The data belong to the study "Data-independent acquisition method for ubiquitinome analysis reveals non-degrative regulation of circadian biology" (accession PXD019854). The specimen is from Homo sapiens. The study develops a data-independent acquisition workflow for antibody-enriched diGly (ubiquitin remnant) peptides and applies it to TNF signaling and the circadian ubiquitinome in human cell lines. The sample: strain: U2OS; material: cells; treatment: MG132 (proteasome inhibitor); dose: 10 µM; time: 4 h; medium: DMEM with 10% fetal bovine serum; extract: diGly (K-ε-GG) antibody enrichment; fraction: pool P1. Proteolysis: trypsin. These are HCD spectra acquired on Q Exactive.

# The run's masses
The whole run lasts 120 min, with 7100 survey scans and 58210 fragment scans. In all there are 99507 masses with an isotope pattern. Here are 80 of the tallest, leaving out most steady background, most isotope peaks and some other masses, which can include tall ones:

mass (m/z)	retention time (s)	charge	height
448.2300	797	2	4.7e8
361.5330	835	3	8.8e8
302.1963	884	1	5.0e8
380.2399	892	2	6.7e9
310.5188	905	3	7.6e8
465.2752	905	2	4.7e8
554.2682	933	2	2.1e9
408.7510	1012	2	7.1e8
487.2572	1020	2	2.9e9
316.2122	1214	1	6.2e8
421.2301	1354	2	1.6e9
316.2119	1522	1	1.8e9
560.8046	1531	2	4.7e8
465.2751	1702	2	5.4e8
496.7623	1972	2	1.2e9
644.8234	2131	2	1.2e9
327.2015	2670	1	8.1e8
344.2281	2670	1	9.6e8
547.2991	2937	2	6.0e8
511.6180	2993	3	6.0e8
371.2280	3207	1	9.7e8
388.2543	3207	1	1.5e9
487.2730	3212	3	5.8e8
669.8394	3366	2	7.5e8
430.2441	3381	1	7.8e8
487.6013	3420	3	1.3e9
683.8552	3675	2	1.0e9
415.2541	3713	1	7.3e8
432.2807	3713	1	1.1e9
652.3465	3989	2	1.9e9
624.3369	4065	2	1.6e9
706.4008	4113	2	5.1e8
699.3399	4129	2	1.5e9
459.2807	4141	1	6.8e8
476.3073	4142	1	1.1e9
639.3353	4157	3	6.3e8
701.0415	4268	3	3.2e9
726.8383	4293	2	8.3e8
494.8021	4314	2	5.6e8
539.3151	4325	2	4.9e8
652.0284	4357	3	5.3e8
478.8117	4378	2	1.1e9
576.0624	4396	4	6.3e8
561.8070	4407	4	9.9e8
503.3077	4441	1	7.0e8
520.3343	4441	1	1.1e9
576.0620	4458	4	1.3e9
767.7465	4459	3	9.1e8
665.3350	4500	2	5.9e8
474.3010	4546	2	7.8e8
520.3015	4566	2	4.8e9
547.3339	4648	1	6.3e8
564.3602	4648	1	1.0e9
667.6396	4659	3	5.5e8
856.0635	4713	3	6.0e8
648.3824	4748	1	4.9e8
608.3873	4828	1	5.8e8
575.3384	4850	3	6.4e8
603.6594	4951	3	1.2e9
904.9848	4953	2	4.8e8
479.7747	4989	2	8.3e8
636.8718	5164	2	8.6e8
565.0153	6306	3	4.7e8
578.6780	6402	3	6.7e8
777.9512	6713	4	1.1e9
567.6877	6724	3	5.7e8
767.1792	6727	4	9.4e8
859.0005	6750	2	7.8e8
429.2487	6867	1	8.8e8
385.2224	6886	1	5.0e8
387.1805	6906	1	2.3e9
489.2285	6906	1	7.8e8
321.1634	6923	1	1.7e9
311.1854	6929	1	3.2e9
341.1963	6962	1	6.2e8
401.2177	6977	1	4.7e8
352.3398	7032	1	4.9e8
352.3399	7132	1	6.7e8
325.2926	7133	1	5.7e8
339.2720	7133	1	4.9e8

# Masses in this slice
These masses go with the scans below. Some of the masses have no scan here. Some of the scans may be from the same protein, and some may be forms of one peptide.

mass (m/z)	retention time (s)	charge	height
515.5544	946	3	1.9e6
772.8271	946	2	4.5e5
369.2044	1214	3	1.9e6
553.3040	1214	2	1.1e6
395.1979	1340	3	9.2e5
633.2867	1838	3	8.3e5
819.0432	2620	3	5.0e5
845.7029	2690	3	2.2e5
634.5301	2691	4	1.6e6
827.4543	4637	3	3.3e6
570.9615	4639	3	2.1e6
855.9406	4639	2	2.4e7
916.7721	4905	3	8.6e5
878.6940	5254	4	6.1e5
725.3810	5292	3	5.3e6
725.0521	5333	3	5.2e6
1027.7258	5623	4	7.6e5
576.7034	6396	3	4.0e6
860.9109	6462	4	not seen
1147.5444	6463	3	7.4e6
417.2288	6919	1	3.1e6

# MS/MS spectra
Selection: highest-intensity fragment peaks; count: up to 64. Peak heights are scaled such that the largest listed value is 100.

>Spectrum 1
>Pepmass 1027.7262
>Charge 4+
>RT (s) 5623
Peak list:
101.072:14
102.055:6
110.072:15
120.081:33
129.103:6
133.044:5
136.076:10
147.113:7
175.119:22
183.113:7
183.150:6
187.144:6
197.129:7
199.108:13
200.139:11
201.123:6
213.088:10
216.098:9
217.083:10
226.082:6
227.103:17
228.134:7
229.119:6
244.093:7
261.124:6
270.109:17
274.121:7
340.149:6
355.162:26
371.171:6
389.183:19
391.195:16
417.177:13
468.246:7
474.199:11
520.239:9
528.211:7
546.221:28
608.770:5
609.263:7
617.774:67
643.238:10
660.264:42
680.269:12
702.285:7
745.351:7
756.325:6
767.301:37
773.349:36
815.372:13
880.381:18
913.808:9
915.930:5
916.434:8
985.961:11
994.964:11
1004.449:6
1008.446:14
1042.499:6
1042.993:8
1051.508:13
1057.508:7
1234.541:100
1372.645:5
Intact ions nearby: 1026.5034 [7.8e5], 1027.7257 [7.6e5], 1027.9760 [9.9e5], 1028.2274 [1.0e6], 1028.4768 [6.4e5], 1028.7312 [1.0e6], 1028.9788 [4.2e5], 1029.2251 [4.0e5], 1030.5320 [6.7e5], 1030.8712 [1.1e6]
Best hit: NTFSHDLK[GG]SEVESELSAIPDGFENIPEQLSC[Carbamidomethyl]ESER (confidence 90%)
Protein: Flap endonuclease GEN homolog 1 (GEN1, Q17RS7)
Marked peaks: imm. Q at 101.072; imm. E at 102.055; imm. H at 110.072; imm. F at 120.081; imm. C(cam) at 133.044; y1 at 175.119; internal-LS-H2O at 183.113; internal-PE-CO at 199.108; internal-NI-CO at 200.139; internal-LS at 201.123; internal-PD at 213.088; b2 at 216.098; internal-SE at 217.083; internal-EN-H2O at 226.082; internal-PE at 227.103; internal-NI at 228.134; internal-DL at 229.119; internal-EN at 244.093; internal-PDG at 270.109; internal-PEQ at 355.162; y3 at 391.195; internal-PDGF at 417.177; internal-IPEQ at 468.246; y4 at 520.239; internal-PDGFE at 546.221; y10-H2O²⁺ at 608.770; y10-NH3²⁺ at 609.263; y10²⁺ at 617.774; internal-PDGFEN at 660.264; y5 at 680.269; b6 at 702.285; y6 at 767.301; b7 at 815.372; y7 at 880.381; b15²⁺ at 915.930; b15²⁺ 13C at 916.434; b17-H2O²⁺ at 985.961; b17²⁺ at 994.964; y8 at 1008.446; b18-H2O²⁺ at 1042.499; b18-NH3²⁺ at 1042.993; b18²⁺ at 1051.508; b8 at 1057.508; y10 at 1234.541; b11 at 1372.645

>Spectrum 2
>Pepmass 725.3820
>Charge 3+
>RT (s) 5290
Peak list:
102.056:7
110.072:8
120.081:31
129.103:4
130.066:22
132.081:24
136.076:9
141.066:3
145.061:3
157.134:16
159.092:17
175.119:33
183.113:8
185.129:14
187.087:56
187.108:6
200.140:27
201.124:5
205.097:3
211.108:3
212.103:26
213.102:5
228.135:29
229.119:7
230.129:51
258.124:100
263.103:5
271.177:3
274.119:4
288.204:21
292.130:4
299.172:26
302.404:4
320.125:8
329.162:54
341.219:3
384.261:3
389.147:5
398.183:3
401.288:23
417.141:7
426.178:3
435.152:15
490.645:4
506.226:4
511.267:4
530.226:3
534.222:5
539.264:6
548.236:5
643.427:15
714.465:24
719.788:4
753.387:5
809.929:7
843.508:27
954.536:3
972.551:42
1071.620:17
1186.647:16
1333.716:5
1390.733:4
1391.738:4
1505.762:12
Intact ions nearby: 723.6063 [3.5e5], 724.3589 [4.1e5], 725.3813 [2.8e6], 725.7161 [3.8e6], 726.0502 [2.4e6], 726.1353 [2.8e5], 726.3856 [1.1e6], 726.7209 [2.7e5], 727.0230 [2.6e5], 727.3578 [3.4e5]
Best hit: AWALNLN[Deamidated]GFDVEEAK[GG]ILR (confidence 90%)
Protein: Cell division cycle protein 20 homolog (CDC20, Q12834)
Marked peaks: imm. E at 102.056; imm. F at 120.081; internal-AL-CO at 157.134; imm. W at 159.092; y1 at 175.119; internal-AL at 185.129; internal-LN-CO at 200.140; internal-LN[Deamidated]-CO at 201.124; internal-GF at 205.097; internal-LN at 228.135; internal-LN[Deamidated] at 229.119; a2 at 230.129; b2 at 258.124; internal-FD at 263.103; y2-NH3 at 271.177; y2 at 288.204; internal-ALN at 299.172; internal-N[Deamidated]GF at 320.125; b3 at 329.162; internal-LNL at 341.219; y3-NH3 at 384.261; y3 at 401.288; internal-N[Deamidated]GFD at 435.152; b5-NH3 at 539.264; y4 at 643.427; y5 at 714.465; y12²⁺ at 753.387; y13²⁺ at 809.929; y6 at 843.508; y7-H2O at 954.536; y7 at 972.551; y8 at 1071.620; y9 at 1186.647; y10 at 1333.716; y11 at 1390.733; y11 13C at 1391.738; y12 at 1505.762

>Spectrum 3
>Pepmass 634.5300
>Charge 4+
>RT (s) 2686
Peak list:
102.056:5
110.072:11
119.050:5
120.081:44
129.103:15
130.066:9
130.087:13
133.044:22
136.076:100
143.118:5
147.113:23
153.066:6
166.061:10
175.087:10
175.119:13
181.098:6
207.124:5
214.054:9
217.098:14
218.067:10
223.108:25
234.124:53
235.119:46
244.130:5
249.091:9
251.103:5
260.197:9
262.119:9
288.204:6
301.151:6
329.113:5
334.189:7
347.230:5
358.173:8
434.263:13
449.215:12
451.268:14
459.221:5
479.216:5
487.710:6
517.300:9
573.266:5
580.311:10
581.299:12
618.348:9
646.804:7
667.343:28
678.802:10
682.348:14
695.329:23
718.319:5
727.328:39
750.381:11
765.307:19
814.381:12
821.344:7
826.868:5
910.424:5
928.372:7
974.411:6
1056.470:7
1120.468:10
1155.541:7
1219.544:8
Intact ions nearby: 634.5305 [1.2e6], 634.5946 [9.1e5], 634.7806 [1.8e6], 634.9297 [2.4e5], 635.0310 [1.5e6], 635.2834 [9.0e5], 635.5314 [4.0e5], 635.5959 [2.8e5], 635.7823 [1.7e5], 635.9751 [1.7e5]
Best hit: NFTM[Oxidation]NTK[GG]DPHVDC[Carbamidomethyl]YTM[Oxidation]SSIK (confidence 99%)
Protein: Flap endonuclease GEN homolog 1 (GEN1, Q17RS7)
Marked peaks: imm. H at 110.072; imm. F at 120.081; y1-H2O at 129.103; y1-NH3 at 130.087; imm. C(cam) at 133.044; imm. Y at 136.076; y1 at 147.113; internal-PH-CO at 207.124; a2 at 234.124; internal-PH at 235.119; internal-TM[Oxidation] at 249.091; y2 at 260.197; b2 at 262.119; internal-PHV at 334.189; y3 at 347.230; internal-K[GG]D at 358.173; y4 at 434.263; internal-DPHV at 449.215; internal-TK[GG]D at 459.221; y5-CH4SO at 517.300; internal-NTK[GG]D at 573.266; y5 at 581.299; y6-CH4SO at 618.348; y11-CH4SO²⁺ at 646.804; y11²⁺ at 678.802; y6 at 682.348; y12-CH4SO²⁺ at 695.329; y12-H2O²⁺ at 718.319; y12²⁺ at 727.328; y9-CH4SO at 1056.470; y9 at 1120.468; y10-CH4SO at 1155.541; y10 at 1219.544

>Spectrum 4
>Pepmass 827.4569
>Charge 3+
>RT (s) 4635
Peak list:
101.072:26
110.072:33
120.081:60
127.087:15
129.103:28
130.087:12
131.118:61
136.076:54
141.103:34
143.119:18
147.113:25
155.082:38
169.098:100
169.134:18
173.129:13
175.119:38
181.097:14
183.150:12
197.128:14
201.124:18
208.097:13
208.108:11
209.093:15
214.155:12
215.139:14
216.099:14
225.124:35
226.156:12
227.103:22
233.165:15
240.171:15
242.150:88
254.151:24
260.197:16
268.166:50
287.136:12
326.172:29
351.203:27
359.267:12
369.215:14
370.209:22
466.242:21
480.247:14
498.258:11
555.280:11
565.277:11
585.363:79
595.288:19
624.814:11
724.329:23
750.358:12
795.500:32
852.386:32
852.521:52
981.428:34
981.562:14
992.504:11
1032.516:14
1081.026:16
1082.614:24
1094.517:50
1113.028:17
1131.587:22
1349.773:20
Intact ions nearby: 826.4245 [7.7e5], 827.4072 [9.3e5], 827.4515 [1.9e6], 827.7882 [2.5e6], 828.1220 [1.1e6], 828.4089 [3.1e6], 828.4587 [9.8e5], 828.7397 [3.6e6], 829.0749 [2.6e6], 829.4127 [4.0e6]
Best hit: GPVSK[GG]YSQAVPAVTEGPIPEVLK (confidence 99%)
Protein: Cathepsin D (CTSD, P07339)
Marked peaks: imm. Q at 101.072; a2 at 127.087; y1-H2O at 129.103; y1-NH3 at 130.087; imm. Y at 136.076; y1 at 147.113; b2 at 155.082; a3 at 226.156; b3 at 254.151; y2 at 260.197; internal-AVP at 268.166; internal-SQA at 287.136; internal-PEV at 326.172; y3 at 359.267; internal-PAVT at 369.215; internal-PAVTE at 498.258; internal-PAVTEG at 555.280; y5 at 585.363; y7 at 795.500; y8 at 852.521; y9 at 981.562; b9 at 1032.516; y10 at 1082.614; b10 at 1131.587; y13 at 1349.773
Looks chimeric with: LQQLFNHTM[Oxidation]FILEQEEYQR/3 at m/z 828.41, with y1 at 175.119; b2 at 242.150; b3 at 370.209; y3 at 466.242; y4 at 595.288; y5 at 724.329; y6 at 852.386; y7 at 981.428; y8 at 1094.517

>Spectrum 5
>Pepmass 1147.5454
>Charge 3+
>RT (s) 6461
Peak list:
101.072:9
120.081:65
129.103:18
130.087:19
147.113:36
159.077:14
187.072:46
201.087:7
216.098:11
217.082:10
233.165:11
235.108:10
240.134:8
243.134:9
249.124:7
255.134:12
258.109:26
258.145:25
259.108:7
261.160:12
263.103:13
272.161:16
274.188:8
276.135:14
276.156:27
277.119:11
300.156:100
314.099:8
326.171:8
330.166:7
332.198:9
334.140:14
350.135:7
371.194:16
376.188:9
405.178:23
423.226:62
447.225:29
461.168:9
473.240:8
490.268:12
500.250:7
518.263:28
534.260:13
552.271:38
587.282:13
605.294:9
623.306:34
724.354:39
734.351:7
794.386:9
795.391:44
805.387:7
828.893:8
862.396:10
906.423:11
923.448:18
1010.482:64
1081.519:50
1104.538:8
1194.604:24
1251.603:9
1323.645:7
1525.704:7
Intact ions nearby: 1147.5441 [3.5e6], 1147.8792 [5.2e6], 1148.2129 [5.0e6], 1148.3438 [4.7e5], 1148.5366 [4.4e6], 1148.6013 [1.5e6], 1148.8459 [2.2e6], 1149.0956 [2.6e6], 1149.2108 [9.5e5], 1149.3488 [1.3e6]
Best hit: DALFASQEK[GG]FFQELFDSELASQATAEFEK (confidence 99%)
Protein: Peroxisomal biogenesis factor 19 (PEX19, P40855)
Marked peaks: imm. Q at 101.072; imm. F at 120.081; y1-H2O at 129.103; y1-NH3 at 130.087; y1 at 147.113; a2 at 159.077; b2 at 187.072; internal-AE at 201.087; internal-SQ at 216.098; internal-SE at 217.082; internal-LF-CO at 233.165; internal-FD-CO at 235.108; internal-EL at 243.134; internal-EF-CO at 249.124; internal-QE at 258.109; y2-H2O at 258.145; internal-EF-H2O at 259.108; internal-LF at 261.160; internal-FD at 263.103; a3 at 272.161; internal-FQ at 276.135; y2 at 276.156; internal-EF at 277.119; b3 at 300.156; internal-SEL at 330.166; internal-ALF at 332.198; internal-FDS at 350.135; internal-QEL at 371.194; internal-LFD at 376.188; internal-FQE at 405.178; y3 at 423.226; b4 at 447.225; a5 at 490.268; b5-H2O at 500.250; b5 at 518.263; y4-H2O at 534.260; y4 at 552.271; b6-H2O at 587.282; b6 at 605.294; y5 at 623.306; y6 at 724.354; y7 at 795.391; b8 at 862.396; y8-NH3 at 906.423; y8 at 923.448; y9 at 1010.482; y10 at 1081.519; b9 at 1104.538; y11 at 1194.604; b10 at 1251.603; y12 at 1323.645; y14 at 1525.704

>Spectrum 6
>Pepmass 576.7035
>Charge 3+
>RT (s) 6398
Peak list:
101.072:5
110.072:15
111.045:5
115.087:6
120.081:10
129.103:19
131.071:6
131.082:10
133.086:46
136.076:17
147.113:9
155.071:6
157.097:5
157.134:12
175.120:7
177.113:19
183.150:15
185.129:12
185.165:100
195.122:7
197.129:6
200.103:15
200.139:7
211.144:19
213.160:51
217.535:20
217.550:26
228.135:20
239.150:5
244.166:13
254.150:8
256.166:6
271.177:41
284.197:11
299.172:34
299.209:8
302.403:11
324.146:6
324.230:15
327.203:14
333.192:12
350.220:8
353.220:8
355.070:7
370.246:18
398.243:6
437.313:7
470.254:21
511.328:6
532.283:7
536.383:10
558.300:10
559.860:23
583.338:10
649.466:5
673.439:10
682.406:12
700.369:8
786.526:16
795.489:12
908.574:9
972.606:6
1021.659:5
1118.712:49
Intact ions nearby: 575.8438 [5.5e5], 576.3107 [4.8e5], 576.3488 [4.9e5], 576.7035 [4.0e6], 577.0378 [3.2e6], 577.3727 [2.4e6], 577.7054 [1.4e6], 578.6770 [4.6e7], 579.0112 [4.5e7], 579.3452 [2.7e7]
Best hit: VLAAGVVPLLLVLHWK (confidence 99%)
Protein: Leukemia inhibitory factor (LIF, P15018)
Marked peaks: imm. H at 110.072; y1-H2O at 129.103; y1 at 147.113; a2 at 185.165; internal-AAG at 200.103; b2 at 213.160; internal-AGV at 228.135; internal-LAA at 256.166; b3 at 284.197; internal-AAGV at 299.172; internal-PLL at 324.230; internal-AGVV at 327.203; y2 at 333.192; internal-VLH at 350.220; internal-GVVP at 353.220; internal-PLLL at 437.313; y3 at 470.254; b6 at 511.328; internal-PLLLV at 536.383; y9²⁺ at 559.860; y4 at 583.338; internal-PLLLVL at 649.466; y5 at 682.406; y6 at 795.489; y7 at 908.574; y8 at 1021.659; y9 at 1118.712

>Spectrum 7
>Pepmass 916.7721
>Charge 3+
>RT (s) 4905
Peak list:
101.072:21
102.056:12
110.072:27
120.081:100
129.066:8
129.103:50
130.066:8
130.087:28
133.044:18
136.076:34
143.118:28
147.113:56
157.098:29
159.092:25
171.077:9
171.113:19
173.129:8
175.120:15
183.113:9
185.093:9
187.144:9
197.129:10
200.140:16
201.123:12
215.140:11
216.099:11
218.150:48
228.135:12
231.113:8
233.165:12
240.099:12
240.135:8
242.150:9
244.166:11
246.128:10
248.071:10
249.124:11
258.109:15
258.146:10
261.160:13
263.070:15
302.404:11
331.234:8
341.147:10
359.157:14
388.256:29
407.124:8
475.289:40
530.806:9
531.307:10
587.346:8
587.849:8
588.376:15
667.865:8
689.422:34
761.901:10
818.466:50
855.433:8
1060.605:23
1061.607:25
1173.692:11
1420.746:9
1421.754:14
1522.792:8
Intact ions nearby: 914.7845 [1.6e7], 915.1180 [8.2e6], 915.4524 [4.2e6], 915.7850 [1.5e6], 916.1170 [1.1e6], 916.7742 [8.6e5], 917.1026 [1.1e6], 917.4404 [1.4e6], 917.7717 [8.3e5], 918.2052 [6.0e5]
Best hit: VGSDM[Oxidation]TSQQEFTSC[Carbamidomethyl]LK[GG]ETLSGLAK picked at isotope +1 (confidence 98%)
Protein: Peroxisomal biogenesis factor 19 (PEX19, P40855)
Marked peaks: imm. Q at 101.072; imm. E at 102.056; imm. F at 120.081; a2 at 129.103; y1-NH3 at 130.087; imm. C(cam) at 133.044; internal-GL-CO at 143.118; y1 at 147.113; b2 at 157.098; internal-GL at 171.113; internal-TL-CO at 187.144; internal-TL-H2O at 197.129; y2-H2O at 200.140; y2-NH3 at 201.123; internal-TL at 215.140; internal-SQ at 216.099; y2 at 218.150; internal-FT-H2O at 231.113; internal-QE-H2O at 240.099; internal-LSG-H2O at 240.135; internal-GLA at 242.150; internal-SC[Carbamidomethyl] at 248.071; internal-FT at 249.124; internal-QE at 258.109; internal-LSG at 258.146; internal-DM[Oxidation] at 263.070; y3 at 331.234; b4-H2O at 341.147; b4 at 359.157; y4 at 388.256; internal-GSDM[Oxidation] at 407.124; y5 at 475.289; y9²⁺ at 530.806; y9²⁺ 13C at 531.307; y10²⁺ at 587.346; y10²⁺ 13C at 587.849; y6 at 588.376; y7 at 689.422; y8 at 818.466; y9 at 1060.605; y9 13C at 1061.607; y10 at 1173.692; y12 at 1420.746; y12 13C at 1421.754

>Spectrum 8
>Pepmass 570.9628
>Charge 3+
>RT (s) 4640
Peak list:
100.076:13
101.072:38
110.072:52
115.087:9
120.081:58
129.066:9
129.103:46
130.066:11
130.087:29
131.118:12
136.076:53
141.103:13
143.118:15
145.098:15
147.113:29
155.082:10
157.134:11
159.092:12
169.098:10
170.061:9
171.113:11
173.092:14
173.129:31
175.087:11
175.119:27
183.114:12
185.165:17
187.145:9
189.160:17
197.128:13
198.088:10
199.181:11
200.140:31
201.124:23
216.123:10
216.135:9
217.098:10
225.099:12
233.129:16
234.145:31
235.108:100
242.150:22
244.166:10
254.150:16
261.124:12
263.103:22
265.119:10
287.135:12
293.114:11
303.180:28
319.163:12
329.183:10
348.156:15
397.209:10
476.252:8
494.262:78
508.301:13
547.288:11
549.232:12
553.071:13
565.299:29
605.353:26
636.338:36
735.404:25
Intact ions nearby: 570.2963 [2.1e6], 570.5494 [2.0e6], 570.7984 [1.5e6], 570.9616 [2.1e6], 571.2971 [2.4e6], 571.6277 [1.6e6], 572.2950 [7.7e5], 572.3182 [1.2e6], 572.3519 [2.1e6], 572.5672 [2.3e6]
Best hit: DFGSAAVSLQVAAPYSK (confidence 99%)
Protein: CD276 antigen (CD276, Q5ZPR3)
Marked peaks: imm. Q at 101.072; imm. F at 120.081; y1-H2O at 129.103; y1-NH3 at 130.087; imm. Y at 136.076; internal-AP-CO at 141.103; internal-AV-CO at 143.118; y1 at 147.113; internal-AP at 169.098; internal-AV at 171.113; internal-SL-CO at 173.129; internal-SL-H2O at 183.114; internal-SL at 201.124; y2-H2O at 216.135; internal-PY-CO at 233.129; y2 at 234.145; a2 at 235.108; internal-LQ at 242.150; internal-PY at 261.124; b2 at 263.103; internal-GSAA at 287.135; internal-SLQ at 329.183; internal-PYS at 348.156; y3 at 397.209; y4-H2O at 476.252; y4 at 494.262; y5-H2O at 547.288; b6 at 549.232; y5 at 565.299; y6 at 636.338; y7 at 735.404

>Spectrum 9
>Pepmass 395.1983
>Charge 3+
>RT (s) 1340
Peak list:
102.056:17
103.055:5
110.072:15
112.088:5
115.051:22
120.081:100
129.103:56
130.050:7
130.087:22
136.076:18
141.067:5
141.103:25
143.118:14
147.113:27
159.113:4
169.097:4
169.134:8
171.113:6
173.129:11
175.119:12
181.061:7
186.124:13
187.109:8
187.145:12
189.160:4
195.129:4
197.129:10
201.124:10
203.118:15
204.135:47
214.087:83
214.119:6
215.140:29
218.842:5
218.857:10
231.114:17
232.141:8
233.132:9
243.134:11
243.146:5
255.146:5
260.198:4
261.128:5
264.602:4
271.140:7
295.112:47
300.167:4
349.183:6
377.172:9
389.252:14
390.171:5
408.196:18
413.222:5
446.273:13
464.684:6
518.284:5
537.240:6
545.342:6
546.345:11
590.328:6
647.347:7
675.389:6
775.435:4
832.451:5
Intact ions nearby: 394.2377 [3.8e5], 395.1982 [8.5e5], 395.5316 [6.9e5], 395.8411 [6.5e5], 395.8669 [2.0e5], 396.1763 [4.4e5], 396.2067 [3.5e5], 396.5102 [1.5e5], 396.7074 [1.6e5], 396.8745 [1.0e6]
Best hit: FM[Oxidation]LESNK[GG]GK (confidence 99%)
Protein: LIX1-like protein (LIX1L, Q8IVB5)
Marked peaks: imm. E at 102.056; imm. F at 120.081; y1-H2O at 129.103; y1-NH3 at 130.087; y1 at 147.113; y2-H2O at 186.124; y2-NH3 at 187.109; y2 at 204.135; b2-CH4SO at 231.114; b2 at 295.112; internal-M[Oxidation]LE at 390.171; b3 at 408.196; y3 at 446.273; b4 at 537.240; y5 at 647.347

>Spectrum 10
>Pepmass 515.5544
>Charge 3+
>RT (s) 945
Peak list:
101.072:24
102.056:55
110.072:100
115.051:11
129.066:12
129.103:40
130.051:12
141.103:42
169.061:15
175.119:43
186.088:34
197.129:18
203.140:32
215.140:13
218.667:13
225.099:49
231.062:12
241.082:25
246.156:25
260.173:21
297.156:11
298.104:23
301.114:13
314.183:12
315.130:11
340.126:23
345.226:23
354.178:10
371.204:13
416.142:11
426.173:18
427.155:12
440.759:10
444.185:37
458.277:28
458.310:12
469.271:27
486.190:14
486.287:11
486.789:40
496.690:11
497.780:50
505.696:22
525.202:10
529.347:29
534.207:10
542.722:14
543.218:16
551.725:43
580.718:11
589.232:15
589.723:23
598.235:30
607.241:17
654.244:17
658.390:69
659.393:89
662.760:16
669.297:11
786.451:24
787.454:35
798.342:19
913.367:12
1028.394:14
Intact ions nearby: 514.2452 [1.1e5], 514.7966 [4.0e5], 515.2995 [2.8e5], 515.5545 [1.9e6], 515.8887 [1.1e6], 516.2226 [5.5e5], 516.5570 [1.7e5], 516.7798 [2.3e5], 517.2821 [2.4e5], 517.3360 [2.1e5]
Best hit: HSDSK[GG]EDDGQEIA (confidence 99%)
Protein: CD276 antigen (CD276, Q5ZPR3)
Marked peaks: imm. Q at 101.072; imm. E at 102.056; imm. H at 110.072; y2 at 203.140; b2 at 225.099; internal-DGQ at 301.114; internal-GQE at 315.130; b3 at 340.126; internal-DDGQ at 416.142; b4 at 427.155; b8-H2O²⁺ at 505.696; b9-H2O²⁺ at 534.207; b10-H2O²⁺ at 598.235; b10²⁺ at 607.241; b11-H2O²⁺ at 662.760; b5 at 669.297; b6 at 798.342; b7 at 913.367; b8 at 1028.394

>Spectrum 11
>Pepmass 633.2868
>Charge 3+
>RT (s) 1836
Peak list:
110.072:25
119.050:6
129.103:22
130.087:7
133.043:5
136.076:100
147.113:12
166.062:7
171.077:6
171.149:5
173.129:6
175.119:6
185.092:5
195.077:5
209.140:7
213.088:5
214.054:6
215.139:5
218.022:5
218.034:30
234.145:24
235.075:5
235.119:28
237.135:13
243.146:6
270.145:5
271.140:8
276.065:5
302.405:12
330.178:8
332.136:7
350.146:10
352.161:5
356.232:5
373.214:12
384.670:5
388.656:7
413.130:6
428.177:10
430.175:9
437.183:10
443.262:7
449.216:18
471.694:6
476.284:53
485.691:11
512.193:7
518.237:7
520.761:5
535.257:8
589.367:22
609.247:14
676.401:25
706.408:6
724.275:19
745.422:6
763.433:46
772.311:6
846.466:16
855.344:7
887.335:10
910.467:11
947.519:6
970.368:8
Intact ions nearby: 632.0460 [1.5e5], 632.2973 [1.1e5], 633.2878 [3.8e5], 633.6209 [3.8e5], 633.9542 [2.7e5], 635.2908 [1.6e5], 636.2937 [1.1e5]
Best hit: DPHVDC[Carbamidomethyl]YTM[Oxidation]SSIK[GG]SK (confidence 98%)
Protein: Flap endonuclease GEN homolog 1 (GEN1, Q17RS7)
Marked peaks: imm. H at 110.072; y1-H2O at 129.103; y1-NH3 at 130.087; imm. C(cam) at 133.043; imm. Y at 136.076; y1 at 147.113; a2 at 185.092; b2-H2O at 195.077; internal-HV-CO at 209.140; b2 at 213.088; y2 at 234.145; internal-M[Oxidation]S at 235.075; internal-PH at 235.119; internal-HV at 237.135; internal-DC[Carbamidomethyl] at 276.065; internal-K[GG]S at 330.178; b3-H2O at 332.136; b3 at 350.146; internal-HVD at 352.161; internal-IK[GG] at 356.232; y6-H2O²⁺ at 373.214; internal-SIK[GG] at 443.262; b4 at 449.216; y3 at 476.284; b8-H2O²⁺ at 485.691; internal-HVDC[Carbamidomethyl] at 512.193; y4 at 589.367; internal-PHVDC[Carbamidomethyl] at 609.247; y5 at 676.401; b6 at 724.275; y6-H2O at 745.422; y6 at 763.433; internal-PHVDC[Carbamidomethyl]Y at 772.311; y7-CH4SO at 846.466; b7 at 887.335; y7 at 910.467; y8-CH4SO at 947.519; b8-H2O at 970.368

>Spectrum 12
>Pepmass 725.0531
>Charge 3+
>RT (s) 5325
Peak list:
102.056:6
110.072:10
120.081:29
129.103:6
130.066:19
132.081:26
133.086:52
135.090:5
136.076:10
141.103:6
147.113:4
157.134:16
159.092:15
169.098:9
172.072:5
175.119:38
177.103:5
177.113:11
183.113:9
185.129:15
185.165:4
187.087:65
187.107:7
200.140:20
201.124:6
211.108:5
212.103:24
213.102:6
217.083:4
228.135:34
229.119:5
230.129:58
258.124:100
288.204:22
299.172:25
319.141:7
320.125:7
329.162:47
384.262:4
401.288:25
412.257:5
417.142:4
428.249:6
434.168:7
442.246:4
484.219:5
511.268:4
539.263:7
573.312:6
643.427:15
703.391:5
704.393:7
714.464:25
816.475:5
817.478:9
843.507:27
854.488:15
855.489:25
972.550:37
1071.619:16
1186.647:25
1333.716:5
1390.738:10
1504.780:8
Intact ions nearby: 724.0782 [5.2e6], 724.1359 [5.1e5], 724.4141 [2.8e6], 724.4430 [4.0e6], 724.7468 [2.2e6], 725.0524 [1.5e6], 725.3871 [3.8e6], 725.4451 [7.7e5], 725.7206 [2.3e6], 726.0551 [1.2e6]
Relative to scan 2, the neutral mass is about 0.99 Da lighter. Shared peaks include that scan's y4, y5, y6, y7, y8, y9, y10 and y11. Shifted by that mass: scan 2's y12 to 1504.780.
Best hit: AWALNLNGFDVEEAK[GG]ILR (confidence 99%)
Protein: Cell division cycle protein 20 homolog (CDC20, Q12834)
Marked peaks: imm. E at 102.056; imm. F at 120.081; internal-AL-CO at 157.134; imm. W at 159.092; internal-NG at 172.072; y1 at 175.119; internal-AL at 185.129; internal-LN-CO at 200.140; internal-VE-CO at 201.124; internal-VE-H2O at 211.108; internal-LN at 228.135; internal-VE at 229.119; a2 at 230.129; b2 at 258.124; y2 at 288.204; internal-ALN at 299.172; internal-NGF at 319.141; internal-GFD at 320.125; b3 at 329.162; y3-NH3 at 384.262; y3 at 401.288; internal-ALNL at 412.257; internal-NGFD at 434.168; b4 at 442.246; b5-NH3 at 539.263; y4 at 643.427; y5 at 714.464; y6 at 843.507; y7 at 972.550; y8 at 1071.619; y9 at 1186.647; y10 at 1333.716; y11 at 1390.738; y12 at 1504.780
Looks chimeric with: AHPQGLVLVTDAIPALGLGNGR/3 at m/z 723.75, with y6 at 573.312; b7 at 703.391; b8 at 816.475; y9 at 854.488

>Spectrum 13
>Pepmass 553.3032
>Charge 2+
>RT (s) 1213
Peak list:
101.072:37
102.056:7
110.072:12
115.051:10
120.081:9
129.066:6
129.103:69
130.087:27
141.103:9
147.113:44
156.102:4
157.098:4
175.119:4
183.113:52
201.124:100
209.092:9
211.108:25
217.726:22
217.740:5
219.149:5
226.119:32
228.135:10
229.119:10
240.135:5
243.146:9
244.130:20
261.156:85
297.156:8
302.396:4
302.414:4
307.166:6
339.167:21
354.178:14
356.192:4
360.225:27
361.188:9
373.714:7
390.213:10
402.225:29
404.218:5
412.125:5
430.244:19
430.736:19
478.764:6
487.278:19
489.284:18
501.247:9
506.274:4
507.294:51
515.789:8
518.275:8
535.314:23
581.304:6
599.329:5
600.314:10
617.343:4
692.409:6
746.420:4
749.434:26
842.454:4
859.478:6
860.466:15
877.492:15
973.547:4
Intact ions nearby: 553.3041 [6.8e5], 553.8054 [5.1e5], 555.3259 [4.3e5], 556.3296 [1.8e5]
Best hit: EVQK[GG]FVNK (confidence 99%)
Protein: H/ACA ribonucleoprotein complex subunit 2 (NHP2, Q9NX24)
Marked peaks: imm. Q at 101.072; a1 at 102.056; imm. F at 120.081; y1-H2O at 129.103; y1-NH3 at 130.087; y1 at 147.113; a2 at 201.124; b2-H2O at 211.108; internal-VQ at 228.135; b2 at 229.119; y2-H2O at 243.146; y2-NH3 at 244.130; y2 at 261.156; b3-H2O at 339.167; y3 at 360.225; internal-FVN at 361.188; internal-K[GG]F at 390.213; y6-NH3²⁺ at 430.736; y4-H2O at 489.284; y4 at 507.294; internal-QK[GG]F at 518.275; b4-H2O at 581.304; internal-VQK[GG]F at 617.343; y5 at 749.434; y6-NH3 at 860.466; y6 at 877.492

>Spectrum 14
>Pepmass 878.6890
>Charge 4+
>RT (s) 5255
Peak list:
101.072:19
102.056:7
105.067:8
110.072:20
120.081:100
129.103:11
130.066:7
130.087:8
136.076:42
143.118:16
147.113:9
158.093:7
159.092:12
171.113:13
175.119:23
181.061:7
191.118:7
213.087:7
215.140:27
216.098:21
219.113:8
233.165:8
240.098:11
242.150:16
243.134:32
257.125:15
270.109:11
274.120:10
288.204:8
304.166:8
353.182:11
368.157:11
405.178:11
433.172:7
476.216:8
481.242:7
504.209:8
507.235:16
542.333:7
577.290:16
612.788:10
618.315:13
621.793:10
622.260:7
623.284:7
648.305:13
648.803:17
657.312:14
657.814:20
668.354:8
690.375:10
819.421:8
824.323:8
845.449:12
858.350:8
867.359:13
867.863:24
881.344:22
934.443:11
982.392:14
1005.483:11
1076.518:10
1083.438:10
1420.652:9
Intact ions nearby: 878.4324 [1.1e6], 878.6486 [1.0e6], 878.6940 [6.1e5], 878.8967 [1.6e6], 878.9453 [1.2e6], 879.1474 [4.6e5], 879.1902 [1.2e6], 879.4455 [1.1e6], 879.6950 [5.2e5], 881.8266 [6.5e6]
Best hit: LELC[Carbamidomethyl]AVHALNNVLQQQLFSQEAADEIC[Carbamidomethyl]K[GG]R (confidence 90%)
Protein: Josephin-2 (JOSD2, Q8TAC2)
Marked peaks: imm. Q at 101.072; imm. E at 102.056; imm. H at 110.072; imm. F at 120.081; y1-NH3 at 158.093; y1 at 175.119; a2 at 215.140; b2 at 243.134; y3 at 577.290; b11²⁺ at 618.315; y4 at 690.375; y5 at 819.421; y6 at 934.443; y7 at 1005.483; y8 at 1076.518; y11 at 1420.652

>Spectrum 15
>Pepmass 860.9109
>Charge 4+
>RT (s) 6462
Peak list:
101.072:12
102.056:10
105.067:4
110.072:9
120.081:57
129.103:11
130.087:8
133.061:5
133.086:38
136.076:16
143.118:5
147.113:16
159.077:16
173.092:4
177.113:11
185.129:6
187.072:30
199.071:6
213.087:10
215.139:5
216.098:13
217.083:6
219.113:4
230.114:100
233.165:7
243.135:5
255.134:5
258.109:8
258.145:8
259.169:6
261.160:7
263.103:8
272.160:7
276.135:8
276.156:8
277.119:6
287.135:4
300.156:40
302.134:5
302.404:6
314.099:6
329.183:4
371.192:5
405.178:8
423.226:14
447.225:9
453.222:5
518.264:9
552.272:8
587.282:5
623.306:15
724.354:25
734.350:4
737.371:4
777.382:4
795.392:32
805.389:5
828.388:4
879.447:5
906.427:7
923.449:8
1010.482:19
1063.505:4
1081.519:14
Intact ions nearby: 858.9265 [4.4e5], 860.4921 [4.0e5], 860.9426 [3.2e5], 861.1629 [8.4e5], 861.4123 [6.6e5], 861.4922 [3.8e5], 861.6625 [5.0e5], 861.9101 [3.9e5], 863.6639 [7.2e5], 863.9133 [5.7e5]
The same neutral mass as scan 5, in a different charge state and at about the same time. Shared peaks include that scan's y3, y4, y5, y6, y7, y8, y9 and y10.
Best hit: DALFASQEK[GG]FFQELFDSELASQATAEFEK (confidence 99%)
Protein: Peroxisomal biogenesis factor 19 (PEX19, P40855)
Marked peaks: imm. Q at 101.072; imm. E at 102.056; imm. F at 120.081; y1-H2O at 129.103; y1-NH3 at 130.087; y1 at 147.113; a2 at 159.077; internal-AT at 173.092; internal-AL at 185.129; b2 at 187.072; internal-SE-H2O at 199.071; internal-EL-CO at 215.139; internal-SQ at 216.098; internal-SE at 217.083; internal-FA at 219.113; internal-QE-CO at 230.114; internal-LF-CO at 233.165; internal-EL at 243.135; internal-QE at 258.109; y2-H2O at 258.145; internal-LF at 261.160; internal-FD at 263.103; a3 at 272.160; internal-FQ at 276.135; y2 at 276.156; internal-EF at 277.119; internal-ASQ at 287.135; b3 at 300.156; internal-TAE at 302.134; internal-QEL at 371.192; internal-FQE at 405.178; y3 at 423.226; b4 at 447.225; y8-H2O²⁺ at 453.222; b5 at 518.264; y4 at 552.272; b6-H2O at 587.282; y5 at 623.306; y6 at 724.354; y7-H2O at 777.382; y7 at 795.392; b13²⁺ at 828.388; y8-NH3 at 906.427; y8 at 923.449; y9 at 1010.482; y10-H2O at 1063.505; y10 at 1081.519

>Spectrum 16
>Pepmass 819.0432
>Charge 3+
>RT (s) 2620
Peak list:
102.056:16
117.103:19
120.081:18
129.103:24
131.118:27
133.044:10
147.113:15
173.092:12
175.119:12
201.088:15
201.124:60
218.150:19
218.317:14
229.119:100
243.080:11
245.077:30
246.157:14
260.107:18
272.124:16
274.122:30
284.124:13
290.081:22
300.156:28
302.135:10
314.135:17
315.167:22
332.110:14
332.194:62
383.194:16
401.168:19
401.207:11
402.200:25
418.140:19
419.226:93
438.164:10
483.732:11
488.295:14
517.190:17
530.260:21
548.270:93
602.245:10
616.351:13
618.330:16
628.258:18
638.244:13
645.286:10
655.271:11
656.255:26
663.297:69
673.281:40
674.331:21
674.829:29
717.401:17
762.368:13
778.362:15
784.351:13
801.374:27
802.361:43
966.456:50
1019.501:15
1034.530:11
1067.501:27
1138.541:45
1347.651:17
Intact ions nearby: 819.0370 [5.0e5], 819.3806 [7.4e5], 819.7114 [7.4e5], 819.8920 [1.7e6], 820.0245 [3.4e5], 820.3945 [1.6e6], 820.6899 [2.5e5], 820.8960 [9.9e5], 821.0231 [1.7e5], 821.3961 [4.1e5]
Best hit: IC[Carbamidomethyl]EQFEAETPTDSETTQK[GG]AR (confidence 90%)
Protein: Peroxisomal biogenesis factor 19 (PEX19, P40855)
Marked peaks: imm. E at 102.056; imm. F at 120.081; imm. C(cam) at 133.044; y1 at 175.119; y2 at 246.157; b2 at 274.122; y3 at 488.295; y4 at 616.351; y11²⁺ at 674.331; y11²⁺ 13C at 674.829; y5 at 717.401; y8 at 1034.530; y11 at 1347.651

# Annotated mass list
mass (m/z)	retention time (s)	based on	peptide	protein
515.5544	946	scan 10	HSDSK[GG]EDDGQEIA	CD276
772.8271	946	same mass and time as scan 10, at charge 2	HSDSK[GG]EDDGQEIA	CD276
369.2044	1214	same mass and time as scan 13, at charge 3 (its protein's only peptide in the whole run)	EVQK[GG]FVNK	NHP2 (rests on one peptide)
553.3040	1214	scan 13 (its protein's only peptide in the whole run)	EVQK[GG]FVNK	NHP2 (rests on one peptide)
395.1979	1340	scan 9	FM[Oxidation]LESNK[GG]GK	LIX1L
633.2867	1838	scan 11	DPHVDC[Carbamidomethyl]YTM[Oxidation]SSIK[GG]SK	GEN1
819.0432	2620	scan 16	IC[Carbamidomethyl]EQFEAETPTDSETTQK[GG]AR	PEX19
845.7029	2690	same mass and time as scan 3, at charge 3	NFTM[Oxidation]NTK[GG]DPHVDC[Carbamidomethyl]YTM[Oxidation]SSIK	GEN1
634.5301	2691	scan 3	NFTM[Oxidation]NTK[GG]DPHVDC[Carbamidomethyl]YTM[Oxidation]SSIK	GEN1
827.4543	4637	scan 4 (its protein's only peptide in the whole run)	GPVSK[GG]YSQAVPAVTEGPIPEVLK	CTSD (rests on one peptide)
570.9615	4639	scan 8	DFGSAAVSLQVAAPYSK	CD276
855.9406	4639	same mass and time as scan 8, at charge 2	DFGSAAVSLQVAAPYSK	CD276
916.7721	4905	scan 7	VGSDM[Oxidation]TSQQEFTSC[Carbamidomethyl]LK[GG]ETLSGLAK picked at isotope +1	PEX19
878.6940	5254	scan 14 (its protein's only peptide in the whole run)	LELC[Carbamidomethyl]AVHALNNVLQQQLFSQEAADEIC[Carbamidomethyl]K[GG]R	JOSD2 (rests on one peptide)
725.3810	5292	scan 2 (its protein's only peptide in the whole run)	AWALNLN[Deamidated]GFDVEEAK[GG]ILR	CDC20 (rests on one peptide)
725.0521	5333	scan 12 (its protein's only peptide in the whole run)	AWALNLNGFDVEEAK[GG]ILR	CDC20 (rests on one peptide)
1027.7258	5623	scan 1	NTFSHDLK[GG]SEVESELSAIPDGFENIPEQLSC[Carbamidomethyl]ESER	GEN1
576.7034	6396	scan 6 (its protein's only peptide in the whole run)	VLAAGVVPLLLVLHWK	LIF (rests on one peptide)
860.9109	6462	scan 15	DALFASQEK[GG]FFQELFDSELASQATAEFEK	PEX19
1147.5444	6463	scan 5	DALFASQEK[GG]FFQELFDSELASQATAEFEK	PEX19
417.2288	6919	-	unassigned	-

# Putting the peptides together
- Scans 1, 3 and 11: 3 peptides of Flap endonuclease GEN homolog 1 (GEN1, Q17RS7). These scans cover residues 169-190 and 604-638 of its 908 residues.
- Scans 5, 7, 15 and 16: 3 peptides of Peroxisomal biogenesis factor 19 (PEX19, P40855). These scans cover residues 61-89, 115-138 and 228-247 of its 299 residues.
- Scans 8 and 10: 2 peptides of CD276 antigen (CD276, Q5ZPR3). These scans cover residues 128-144 and 522-534 of its 534 residues.